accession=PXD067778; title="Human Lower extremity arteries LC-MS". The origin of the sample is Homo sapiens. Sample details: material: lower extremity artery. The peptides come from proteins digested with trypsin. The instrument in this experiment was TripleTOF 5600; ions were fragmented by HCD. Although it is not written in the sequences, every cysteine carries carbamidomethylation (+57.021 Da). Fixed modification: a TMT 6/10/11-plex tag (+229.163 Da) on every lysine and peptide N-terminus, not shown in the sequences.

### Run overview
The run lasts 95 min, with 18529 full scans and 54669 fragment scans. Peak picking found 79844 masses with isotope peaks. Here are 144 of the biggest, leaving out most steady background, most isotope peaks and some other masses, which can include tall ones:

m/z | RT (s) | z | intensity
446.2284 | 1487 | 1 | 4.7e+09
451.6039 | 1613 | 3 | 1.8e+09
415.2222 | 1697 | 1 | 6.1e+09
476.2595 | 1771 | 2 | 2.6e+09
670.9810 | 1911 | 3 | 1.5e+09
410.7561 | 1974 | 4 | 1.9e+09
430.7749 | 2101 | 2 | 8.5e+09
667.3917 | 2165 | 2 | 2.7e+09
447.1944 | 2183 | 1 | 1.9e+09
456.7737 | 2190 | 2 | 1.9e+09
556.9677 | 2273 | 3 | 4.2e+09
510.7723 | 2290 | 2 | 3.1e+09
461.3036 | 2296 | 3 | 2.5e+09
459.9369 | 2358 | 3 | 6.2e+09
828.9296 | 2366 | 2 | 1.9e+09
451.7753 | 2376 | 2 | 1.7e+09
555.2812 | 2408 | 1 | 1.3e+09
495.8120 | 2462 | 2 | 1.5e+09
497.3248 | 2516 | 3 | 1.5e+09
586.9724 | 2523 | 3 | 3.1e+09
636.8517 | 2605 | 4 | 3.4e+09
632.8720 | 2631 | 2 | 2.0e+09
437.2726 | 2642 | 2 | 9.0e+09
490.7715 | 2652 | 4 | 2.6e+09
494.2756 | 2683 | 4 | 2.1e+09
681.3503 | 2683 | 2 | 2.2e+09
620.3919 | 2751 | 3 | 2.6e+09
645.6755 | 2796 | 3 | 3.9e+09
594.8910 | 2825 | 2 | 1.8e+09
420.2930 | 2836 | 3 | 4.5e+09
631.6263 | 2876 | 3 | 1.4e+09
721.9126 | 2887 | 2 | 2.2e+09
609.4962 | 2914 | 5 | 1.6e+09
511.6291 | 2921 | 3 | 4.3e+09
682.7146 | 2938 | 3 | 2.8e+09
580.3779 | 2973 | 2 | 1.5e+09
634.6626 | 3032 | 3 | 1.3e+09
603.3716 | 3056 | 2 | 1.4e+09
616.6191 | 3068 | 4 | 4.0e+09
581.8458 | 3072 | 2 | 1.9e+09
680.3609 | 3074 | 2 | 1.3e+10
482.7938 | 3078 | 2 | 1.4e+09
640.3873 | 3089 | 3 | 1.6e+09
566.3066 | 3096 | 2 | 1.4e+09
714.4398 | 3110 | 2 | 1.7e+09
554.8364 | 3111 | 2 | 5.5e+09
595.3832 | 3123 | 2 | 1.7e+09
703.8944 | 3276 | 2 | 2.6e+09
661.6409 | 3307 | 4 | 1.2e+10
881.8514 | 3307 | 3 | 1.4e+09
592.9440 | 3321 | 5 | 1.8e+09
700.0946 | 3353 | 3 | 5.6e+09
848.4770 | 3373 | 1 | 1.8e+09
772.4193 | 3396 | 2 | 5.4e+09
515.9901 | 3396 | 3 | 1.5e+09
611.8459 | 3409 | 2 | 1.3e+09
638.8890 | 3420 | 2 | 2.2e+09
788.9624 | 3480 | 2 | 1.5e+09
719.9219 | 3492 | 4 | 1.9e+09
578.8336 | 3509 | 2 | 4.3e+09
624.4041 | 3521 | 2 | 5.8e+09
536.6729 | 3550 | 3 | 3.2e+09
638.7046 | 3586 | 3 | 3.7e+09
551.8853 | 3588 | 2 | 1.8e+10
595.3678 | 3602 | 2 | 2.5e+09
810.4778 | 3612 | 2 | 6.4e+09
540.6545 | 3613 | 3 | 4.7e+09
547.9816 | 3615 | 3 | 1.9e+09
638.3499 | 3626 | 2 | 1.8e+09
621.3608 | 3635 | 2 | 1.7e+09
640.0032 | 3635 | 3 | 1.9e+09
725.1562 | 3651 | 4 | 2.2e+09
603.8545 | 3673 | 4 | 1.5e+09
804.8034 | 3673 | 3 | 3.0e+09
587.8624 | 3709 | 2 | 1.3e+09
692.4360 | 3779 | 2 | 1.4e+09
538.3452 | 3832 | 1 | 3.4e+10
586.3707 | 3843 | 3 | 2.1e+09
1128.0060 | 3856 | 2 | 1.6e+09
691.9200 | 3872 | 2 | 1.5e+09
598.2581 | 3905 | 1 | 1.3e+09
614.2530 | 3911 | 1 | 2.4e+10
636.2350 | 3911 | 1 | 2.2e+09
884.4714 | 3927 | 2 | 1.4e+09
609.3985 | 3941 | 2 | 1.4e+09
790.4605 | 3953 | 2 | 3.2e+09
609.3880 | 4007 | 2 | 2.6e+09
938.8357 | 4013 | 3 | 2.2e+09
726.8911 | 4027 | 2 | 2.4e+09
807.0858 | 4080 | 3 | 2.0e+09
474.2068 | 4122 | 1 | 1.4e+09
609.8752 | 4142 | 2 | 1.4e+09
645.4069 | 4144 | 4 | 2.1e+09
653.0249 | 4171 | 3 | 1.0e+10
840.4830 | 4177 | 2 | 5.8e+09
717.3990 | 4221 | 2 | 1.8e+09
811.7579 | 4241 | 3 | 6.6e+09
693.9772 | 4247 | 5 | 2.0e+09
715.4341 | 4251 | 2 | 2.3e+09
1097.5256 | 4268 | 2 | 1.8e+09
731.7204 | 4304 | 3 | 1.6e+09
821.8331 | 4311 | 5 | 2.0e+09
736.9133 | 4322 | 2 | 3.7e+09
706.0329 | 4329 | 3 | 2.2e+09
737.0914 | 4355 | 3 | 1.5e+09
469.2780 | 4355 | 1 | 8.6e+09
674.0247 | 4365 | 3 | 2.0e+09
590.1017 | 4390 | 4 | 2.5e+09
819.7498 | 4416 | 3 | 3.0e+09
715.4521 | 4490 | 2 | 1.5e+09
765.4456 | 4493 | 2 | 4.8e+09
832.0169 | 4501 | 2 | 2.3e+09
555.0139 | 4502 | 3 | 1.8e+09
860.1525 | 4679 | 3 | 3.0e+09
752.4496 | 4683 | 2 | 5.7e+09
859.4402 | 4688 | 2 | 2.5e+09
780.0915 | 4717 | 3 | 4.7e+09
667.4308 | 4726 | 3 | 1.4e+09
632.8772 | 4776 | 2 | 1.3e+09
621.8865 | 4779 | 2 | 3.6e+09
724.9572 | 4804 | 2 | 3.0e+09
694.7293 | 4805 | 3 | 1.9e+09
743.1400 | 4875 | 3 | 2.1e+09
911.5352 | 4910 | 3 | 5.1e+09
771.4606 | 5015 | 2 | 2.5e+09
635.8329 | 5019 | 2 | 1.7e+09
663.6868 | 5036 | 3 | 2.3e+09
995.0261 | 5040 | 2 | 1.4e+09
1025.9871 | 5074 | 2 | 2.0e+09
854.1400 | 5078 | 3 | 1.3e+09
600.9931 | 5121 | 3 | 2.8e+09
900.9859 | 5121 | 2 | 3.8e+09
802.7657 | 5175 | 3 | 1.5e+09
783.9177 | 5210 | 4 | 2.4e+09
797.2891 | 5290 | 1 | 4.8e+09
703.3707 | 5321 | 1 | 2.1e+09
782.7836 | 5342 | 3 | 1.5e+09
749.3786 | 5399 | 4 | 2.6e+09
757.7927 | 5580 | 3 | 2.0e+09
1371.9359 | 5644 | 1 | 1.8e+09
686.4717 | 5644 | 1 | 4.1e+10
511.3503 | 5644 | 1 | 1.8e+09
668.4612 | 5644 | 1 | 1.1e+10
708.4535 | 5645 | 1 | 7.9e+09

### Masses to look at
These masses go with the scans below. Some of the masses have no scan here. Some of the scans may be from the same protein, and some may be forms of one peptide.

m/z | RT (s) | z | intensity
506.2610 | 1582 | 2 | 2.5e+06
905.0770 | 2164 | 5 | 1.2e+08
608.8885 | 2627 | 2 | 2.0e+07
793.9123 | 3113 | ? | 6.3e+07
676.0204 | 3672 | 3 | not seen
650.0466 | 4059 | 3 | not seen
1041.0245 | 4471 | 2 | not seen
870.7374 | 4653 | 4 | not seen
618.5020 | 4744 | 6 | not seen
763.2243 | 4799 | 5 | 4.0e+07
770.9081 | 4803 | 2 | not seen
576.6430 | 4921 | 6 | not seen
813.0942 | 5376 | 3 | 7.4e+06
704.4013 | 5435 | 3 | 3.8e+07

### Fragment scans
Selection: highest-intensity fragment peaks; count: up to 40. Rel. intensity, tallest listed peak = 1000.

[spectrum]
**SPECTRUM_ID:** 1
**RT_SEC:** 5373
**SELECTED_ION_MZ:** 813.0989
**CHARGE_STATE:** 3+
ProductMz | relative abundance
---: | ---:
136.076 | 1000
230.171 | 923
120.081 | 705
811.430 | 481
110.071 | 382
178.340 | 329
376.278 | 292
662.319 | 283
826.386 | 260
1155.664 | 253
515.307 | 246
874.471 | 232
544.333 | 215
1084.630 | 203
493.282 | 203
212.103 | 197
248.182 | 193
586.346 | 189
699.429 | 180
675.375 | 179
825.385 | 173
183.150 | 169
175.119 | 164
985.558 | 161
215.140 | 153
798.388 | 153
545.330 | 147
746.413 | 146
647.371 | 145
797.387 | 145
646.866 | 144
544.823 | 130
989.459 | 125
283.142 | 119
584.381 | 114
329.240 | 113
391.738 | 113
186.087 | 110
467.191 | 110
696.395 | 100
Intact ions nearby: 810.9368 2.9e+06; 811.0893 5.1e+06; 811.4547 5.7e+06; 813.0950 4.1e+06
Match: VADALTNAVAHVDDMPNALSAL (0.90)
Protein: Hemoglobin subunit alpha (HBA1, P69905) (or a close relative)
Annotated peaks: b1 at 329.240, b3 at 515.307, b4 at 586.346, b5 at 699.429, b8 at 985.558, b9 at 1084.630, b10 at 1155.664, b11++ at 646.866, b12++ at 696.395, b14++ at 811.430, int(PNA) at 283.142, int(HVDD) at 467.191, imm H at 110.071, intact tag at 230.171, b11++ M+1 at 647.371

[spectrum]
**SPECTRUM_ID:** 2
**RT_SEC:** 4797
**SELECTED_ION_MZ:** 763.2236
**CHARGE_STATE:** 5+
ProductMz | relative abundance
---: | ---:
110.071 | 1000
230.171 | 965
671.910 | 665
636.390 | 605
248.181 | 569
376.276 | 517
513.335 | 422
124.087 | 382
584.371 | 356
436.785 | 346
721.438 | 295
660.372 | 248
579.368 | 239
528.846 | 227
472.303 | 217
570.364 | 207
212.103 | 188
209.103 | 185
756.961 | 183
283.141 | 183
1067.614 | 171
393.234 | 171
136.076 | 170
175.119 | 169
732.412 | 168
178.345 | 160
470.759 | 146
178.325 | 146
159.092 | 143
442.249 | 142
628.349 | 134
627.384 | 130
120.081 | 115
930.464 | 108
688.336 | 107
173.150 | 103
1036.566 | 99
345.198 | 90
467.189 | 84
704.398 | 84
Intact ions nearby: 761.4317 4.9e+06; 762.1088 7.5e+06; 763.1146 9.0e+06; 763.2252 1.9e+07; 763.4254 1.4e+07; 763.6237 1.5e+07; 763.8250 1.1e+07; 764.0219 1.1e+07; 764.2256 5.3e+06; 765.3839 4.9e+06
Match: KVADALTNAVAHVDDMPNALSALSDLHAHK (0.90)
Protein: Hemoglobin subunit alpha (HBA1, P69905) (or a close relative)
Annotated peaks: y1 at 376.276, y2 at 513.335, y3 at 584.371, y4 at 721.438, y7 at 1036.566, b4++ at 436.785, b5++ at 472.303, b6++ at 528.846, b7++ at 579.368, b8++ at 636.390, b9++ at 671.910, b11++ at 756.961, b15+++ at 660.372, y4-NH3 at 704.398, b7-H2O++ at 570.364, b8-H2O++ at 627.384, int(AH) at 209.103, int(PN) at 212.103, int(PNA) at 283.141, int(HVDD) at 467.189, imm H at 110.071, intact tag at 230.171

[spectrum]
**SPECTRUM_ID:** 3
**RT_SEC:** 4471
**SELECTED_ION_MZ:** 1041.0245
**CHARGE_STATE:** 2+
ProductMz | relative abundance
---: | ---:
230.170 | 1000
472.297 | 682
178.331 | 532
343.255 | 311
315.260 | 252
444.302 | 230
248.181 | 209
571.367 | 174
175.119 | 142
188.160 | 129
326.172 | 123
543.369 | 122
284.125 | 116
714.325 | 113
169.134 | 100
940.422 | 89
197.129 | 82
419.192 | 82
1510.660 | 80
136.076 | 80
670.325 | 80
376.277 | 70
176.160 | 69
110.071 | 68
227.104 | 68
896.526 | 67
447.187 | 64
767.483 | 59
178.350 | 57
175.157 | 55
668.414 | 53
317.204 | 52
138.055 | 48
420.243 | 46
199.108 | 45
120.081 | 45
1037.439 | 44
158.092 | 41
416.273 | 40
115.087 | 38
Match: LEVPVEMNPEGYMTSR (0.90)
Protein: Basal cell adhesion molecule (BCAM, P50895)
Annotated peaks: y1 at 175.119, y6 at 714.325, y8 at 940.422, y13 at 1510.660, b1 at 343.255, b2 at 472.297, b3 at 571.367, b4 at 668.414, b5 at 767.483, b6 at 896.526, y1-NH3 at 158.092, y9-NH3 at 1037.439, a1 at 315.260, a2 at 444.302, a3 at 543.369, int(VP-CO) at 169.134, int(VP) at 197.129, int(PE-CO) at 199.108, int(PE) at 227.104, int(PEG) at 284.125, int(EVP) at 326.172, int(PEGY) at 447.187, imm Y at 136.076, intact tag at 230.170

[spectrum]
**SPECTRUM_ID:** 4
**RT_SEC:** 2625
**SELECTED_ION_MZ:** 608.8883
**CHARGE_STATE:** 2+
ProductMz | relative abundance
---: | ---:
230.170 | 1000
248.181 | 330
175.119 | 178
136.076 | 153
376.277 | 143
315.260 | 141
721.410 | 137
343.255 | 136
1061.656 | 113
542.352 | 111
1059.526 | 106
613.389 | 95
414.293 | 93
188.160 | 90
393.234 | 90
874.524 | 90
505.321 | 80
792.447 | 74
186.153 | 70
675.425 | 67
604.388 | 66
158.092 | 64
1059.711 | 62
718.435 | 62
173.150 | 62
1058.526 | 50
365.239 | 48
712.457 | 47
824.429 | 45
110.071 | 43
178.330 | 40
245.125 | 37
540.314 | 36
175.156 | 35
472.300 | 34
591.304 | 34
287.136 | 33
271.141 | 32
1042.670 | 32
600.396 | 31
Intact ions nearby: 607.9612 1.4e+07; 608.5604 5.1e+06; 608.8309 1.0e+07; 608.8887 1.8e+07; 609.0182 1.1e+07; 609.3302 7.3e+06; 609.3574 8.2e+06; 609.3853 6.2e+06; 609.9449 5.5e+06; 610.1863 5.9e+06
Match: IAQAVEK (0.99)
Protein: Beta-enolase (ENO3, P13929)
Annotated peaks: y1 at 376.277, y2 at 505.321, y3 at 604.388, y4 at 675.425, y6 at 874.524, b1 at 343.255, b2 at 414.293, b3 at 542.352, b4 at 613.389, b5 at 712.457, a1 at 315.260, int(AQA) at 271.141, intact tag at 230.170

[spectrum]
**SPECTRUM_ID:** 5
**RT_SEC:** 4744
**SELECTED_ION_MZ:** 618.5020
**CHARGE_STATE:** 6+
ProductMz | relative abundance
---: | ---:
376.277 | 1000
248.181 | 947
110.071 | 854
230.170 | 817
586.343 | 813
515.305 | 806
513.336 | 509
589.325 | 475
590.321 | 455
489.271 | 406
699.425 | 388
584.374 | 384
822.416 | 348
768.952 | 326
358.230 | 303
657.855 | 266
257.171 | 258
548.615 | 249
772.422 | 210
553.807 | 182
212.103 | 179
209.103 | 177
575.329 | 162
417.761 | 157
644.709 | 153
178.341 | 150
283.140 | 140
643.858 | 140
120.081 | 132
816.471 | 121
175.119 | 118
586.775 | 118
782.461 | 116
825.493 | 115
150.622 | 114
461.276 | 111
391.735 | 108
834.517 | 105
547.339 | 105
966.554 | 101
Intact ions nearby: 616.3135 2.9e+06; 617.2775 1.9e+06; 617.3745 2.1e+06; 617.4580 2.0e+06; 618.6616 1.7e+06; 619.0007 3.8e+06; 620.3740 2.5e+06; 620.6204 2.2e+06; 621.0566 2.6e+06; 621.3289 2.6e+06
Match: VADALT(-h2o)NAVAHVDDMPNALSALSDLHAHKLR (0.15); else VADALTNAVAHVDDMPNALS(-h2o)ALSDLHAHKLR (0.05); else VADALTNAVAHVDDMPNALSALS(-h2o)DLHAHKLR (0.05); else another sequence or form (0.75)
The doubt is over which residue is modified.
Protein: Hemoglobin subunit alpha (HBA1, P69905) (or a close relative), if the peptide is right
Annotated peaks (best match): y1 at 175.119, b3 at 515.305, b4 at 586.343, b5 at 699.425, b6 at 782.461, int(PNA) at 283.140, imm H at 110.071, intact tag at 230.170

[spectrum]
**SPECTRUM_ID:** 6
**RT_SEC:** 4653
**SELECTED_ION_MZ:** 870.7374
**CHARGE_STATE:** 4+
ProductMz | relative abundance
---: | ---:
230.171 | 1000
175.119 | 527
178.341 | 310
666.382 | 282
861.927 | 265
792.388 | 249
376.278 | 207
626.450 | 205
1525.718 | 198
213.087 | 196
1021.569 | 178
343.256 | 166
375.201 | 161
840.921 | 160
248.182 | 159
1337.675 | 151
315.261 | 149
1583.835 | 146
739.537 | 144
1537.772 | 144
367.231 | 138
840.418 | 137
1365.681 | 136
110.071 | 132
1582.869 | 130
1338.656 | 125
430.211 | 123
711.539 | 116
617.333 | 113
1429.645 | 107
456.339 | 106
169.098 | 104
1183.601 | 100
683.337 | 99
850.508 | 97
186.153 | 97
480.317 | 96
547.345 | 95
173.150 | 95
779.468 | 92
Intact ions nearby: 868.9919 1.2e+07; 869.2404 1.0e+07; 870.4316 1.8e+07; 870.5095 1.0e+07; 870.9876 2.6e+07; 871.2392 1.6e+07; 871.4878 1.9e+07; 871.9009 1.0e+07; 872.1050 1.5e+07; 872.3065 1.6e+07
Match: HIADLAGNPDLILPVPAFNVINGGSHAGNK (0.90)
Protein: Beta-enolase (ENO3, P13929)
Annotated peaks: y1 at 376.278, y3 at 547.345, b1 at 367.231, b2 at 480.317, b4 at 666.382, b5 at 779.468, b6 at 850.508, b8 at 1021.569, b10++ at 617.333, imm H at 110.071, intact tag at 230.171

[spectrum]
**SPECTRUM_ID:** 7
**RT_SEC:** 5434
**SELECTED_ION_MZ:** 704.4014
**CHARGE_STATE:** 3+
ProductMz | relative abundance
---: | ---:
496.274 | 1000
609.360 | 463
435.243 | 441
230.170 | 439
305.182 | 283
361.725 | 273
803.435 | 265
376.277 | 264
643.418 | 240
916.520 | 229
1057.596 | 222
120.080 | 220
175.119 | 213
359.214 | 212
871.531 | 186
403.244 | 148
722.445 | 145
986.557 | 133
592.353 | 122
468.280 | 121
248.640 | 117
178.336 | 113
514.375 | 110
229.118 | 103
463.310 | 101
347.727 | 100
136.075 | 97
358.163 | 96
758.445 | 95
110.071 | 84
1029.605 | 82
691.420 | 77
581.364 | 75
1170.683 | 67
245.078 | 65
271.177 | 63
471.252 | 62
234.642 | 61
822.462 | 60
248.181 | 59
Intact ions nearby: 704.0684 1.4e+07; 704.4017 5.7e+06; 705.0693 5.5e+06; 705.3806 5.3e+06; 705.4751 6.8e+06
Match: LMNTNLIFIMVESK (0.90)
Protein: Voltage-dependent calcium channel subunit alpha-2/delta-1 (CACNA2D1, P54289)
Annotated peaks: y1 at 376.277, y2 at 463.310, y3 at 592.353, y4 at 691.420, y5 at 822.462, y6++ at 468.280, b5 at 803.435, b6 at 916.520, b7 at 1029.605, imm F at 120.080, intact tag at 230.170
Probably co-isolated: EHLLM(ox)ALADLDELLIR, charge 3, m/z 704.07; its peaks: y1 at 175.119, b2 at 496.274, y4 at 514.375, b3 at 609.360, y5 at 643.418, b4 at 722.445, y6 at 758.445, y7 at 871.531, y8 at 986.557, y9 at 1057.596, y10 at 1170.683

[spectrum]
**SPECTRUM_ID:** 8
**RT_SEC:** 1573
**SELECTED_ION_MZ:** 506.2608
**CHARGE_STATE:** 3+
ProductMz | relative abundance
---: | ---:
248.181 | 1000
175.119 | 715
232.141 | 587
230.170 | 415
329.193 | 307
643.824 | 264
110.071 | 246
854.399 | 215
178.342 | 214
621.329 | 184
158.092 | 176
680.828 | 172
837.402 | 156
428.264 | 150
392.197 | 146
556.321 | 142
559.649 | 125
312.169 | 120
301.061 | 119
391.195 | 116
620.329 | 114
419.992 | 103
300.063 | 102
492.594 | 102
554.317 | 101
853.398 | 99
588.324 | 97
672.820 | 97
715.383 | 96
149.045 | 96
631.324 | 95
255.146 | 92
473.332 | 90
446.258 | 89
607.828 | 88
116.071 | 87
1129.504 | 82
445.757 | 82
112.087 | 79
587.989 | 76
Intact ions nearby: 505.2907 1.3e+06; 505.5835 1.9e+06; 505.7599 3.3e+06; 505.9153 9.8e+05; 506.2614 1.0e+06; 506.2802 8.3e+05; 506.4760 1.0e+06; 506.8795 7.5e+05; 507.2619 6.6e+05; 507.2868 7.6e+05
Match: no reliable match

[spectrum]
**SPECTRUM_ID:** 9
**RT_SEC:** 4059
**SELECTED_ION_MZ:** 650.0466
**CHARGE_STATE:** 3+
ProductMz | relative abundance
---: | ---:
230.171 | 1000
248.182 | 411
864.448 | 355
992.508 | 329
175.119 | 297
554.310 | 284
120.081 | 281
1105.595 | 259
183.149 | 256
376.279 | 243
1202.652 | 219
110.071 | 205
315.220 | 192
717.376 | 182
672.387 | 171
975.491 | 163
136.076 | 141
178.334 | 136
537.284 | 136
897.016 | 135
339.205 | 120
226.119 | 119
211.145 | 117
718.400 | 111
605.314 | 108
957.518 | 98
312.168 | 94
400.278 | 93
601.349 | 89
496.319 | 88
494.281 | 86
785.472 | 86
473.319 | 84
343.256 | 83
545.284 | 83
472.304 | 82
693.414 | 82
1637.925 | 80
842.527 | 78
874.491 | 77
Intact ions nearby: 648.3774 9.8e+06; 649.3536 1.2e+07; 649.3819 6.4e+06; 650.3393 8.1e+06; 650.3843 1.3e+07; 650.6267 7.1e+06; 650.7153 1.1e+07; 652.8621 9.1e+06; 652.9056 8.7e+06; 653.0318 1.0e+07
Match: IEEALGDKAIFAGR (0.99)
Protein: Beta-enolase (ENO3, P13929)
Annotated peaks: y1 at 175.119, y7++ at 496.319, b1 at 343.256, b2 at 472.304, b3 at 601.349, b4 at 672.387, b5 at 785.472, b7 at 957.518, b9++ at 693.414, imm F at 120.081, intact tag at 230.171

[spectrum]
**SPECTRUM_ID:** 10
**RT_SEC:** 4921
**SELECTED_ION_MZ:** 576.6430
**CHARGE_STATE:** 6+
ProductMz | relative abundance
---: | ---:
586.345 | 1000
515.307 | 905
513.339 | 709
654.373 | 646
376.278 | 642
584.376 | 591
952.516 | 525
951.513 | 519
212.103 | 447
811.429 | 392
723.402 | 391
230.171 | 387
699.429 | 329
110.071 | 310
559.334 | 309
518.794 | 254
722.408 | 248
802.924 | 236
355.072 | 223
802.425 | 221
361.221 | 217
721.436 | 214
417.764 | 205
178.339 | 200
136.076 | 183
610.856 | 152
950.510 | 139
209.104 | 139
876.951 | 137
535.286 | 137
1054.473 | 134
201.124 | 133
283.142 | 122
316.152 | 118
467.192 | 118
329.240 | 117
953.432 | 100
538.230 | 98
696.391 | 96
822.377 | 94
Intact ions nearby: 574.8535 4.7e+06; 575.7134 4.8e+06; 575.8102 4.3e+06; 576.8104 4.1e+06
Against scan 2, the neutral mass is about 357.27 Da lighter. Shared peaks include that scan's y1, y2, y3 and y4.
Match: VADALTNAVAHVDDMPNALSALSDLHAHK (0.99)
Protein: Hemoglobin subunit alpha (HBA1, P69905) (or a close relative)
Annotated peaks: y1 at 376.278, y2 at 513.339, y3 at 584.376, y4 at 721.436, y4++ at 361.221, y5++ at 417.764, y7++ at 518.794, y9++ at 610.856, y10++ at 654.373, b1 at 329.240, b3 at 515.307, b4 at 586.345, b5 at 699.429, b14++ at 811.429, b15++ at 876.951, b14-H2O++ at 802.425, int(LS) at 201.124, int(AH) at 209.104, int(PN) at 212.103, int(PNA) at 283.142, int(LSD) at 316.152, int(HVDD) at 467.192, imm H at 110.071, intact tag at 230.171, b14-H2O++ M+1 at 802.924

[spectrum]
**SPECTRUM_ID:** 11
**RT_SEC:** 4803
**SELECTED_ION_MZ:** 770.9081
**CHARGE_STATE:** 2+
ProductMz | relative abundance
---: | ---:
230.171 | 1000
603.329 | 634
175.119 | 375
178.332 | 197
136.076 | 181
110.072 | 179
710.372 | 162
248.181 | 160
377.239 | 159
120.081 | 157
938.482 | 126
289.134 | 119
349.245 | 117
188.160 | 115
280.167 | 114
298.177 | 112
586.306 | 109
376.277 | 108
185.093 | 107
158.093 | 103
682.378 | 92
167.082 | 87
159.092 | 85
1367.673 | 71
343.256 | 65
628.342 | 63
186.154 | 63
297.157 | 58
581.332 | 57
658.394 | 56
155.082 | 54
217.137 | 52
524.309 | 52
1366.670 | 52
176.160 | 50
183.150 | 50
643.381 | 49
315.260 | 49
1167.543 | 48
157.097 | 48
Match: FFGEIDPSLMR (0.99)
Protein: Voltage-dependent calcium channel subunit alpha-2/delta-1 (CACNA2D1, P54289)
Annotated peaks: y1 at 175.119, y5 at 603.329, b1 at 377.239, b2 at 524.309, b3 at 581.332, b4 at 710.372, b6 at 938.482, y1-NH3 at 158.093, y2-NH3 at 289.134, y5-NH3 at 586.306, a1 at 349.245, a4 at 682.378, int(PS-CO) at 157.097, int(PS-H2O) at 167.082, int(PS) at 185.093, int(PSL-H2O) at 280.167, int(PSL) at 298.177, imm F at 120.081, intact tag at 230.171

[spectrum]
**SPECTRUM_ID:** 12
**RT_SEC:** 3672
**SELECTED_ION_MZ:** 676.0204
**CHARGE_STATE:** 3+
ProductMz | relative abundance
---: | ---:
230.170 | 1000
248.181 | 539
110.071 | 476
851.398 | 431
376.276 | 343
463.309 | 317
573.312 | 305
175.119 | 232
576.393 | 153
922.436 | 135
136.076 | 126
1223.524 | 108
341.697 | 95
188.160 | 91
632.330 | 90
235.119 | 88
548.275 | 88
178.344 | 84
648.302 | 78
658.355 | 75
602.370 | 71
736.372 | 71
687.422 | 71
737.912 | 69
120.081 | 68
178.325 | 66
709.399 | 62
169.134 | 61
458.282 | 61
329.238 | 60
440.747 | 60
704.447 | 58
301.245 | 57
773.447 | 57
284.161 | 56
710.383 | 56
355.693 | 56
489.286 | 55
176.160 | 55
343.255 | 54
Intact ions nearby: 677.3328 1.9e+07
Match: VEDYDAADDVQLSK (0.99)
Protein: Basal cell adhesion molecule (BCAM, P50895)
Annotated peaks: y1 at 376.276, y2 at 463.309, y3 at 576.393, y4 at 704.447, b1 at 329.238, b2 at 458.282, b3 at 573.312, b4 at 736.372, b5 at 851.398, b6 at 922.436, b9 at 1223.524, y4-NH3 at 687.422, a1 at 301.245, imm Y at 136.076, intact tag at 230.170

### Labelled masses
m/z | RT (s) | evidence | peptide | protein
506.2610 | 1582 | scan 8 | unassigned | -
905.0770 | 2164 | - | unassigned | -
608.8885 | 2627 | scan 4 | IAQAVEK | ENO3
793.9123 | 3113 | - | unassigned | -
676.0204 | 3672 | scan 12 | VEDYDAADDVQLSK | BCAM
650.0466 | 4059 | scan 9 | IEEALGDKAIFAGR | ENO3
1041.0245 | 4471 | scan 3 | LEVPVEMNPEGYMTSR | BCAM
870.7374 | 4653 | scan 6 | HIADLAGNPDLILPVPAFNVINGGSHAGNK | ENO3
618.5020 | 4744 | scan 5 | VADALT(-h2o)NAVAHVDDMPNALSALSDLHAHKLR (only a guess) | HBA1 (or a close relative), if the peptide is right
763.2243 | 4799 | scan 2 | KVADALTNAVAHVDDMPNALSALSDLHAHK | HBA1 (or a close relative)
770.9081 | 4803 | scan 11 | FFGEIDPSLMR | CACNA2D1
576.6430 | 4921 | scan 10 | VADALTNAVAHVDDMPNALSALSDLHAHK | HBA1 (or a close relative)
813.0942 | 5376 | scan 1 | VADALTNAVAHVDDMPNALSAL | HBA1 (or a close relative)
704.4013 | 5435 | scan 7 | LMNTNLIFIMVESK | CACNA2D1

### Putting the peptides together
- Scans 1, 2 and 10: 3 peptides of Hemoglobin subunit alpha (HBA1, P69905). These scans cover residues 62-91 of its 142 residues. Scan 5 may belong here too.
- Scans 3 and 12: 2 peptides of Basal cell adhesion molecule (BCAM, P50895). These scans cover residues 192-207 and 339-352 of its 628 residues.
- Scans 4, 6 and 9: 3 peptides of Beta-enolase (ENO3, P13929). These scans cover residues 133-162, 328-334 and 413-426 of its 434 residues.
- Scans 7 and 11: 2 peptides of Voltage-dependent calcium channel subunit alpha-2/delta-1 (CACNA2D1, P54289). These scans cover residues 874-884 and 1008-1021 of its 1103 residues.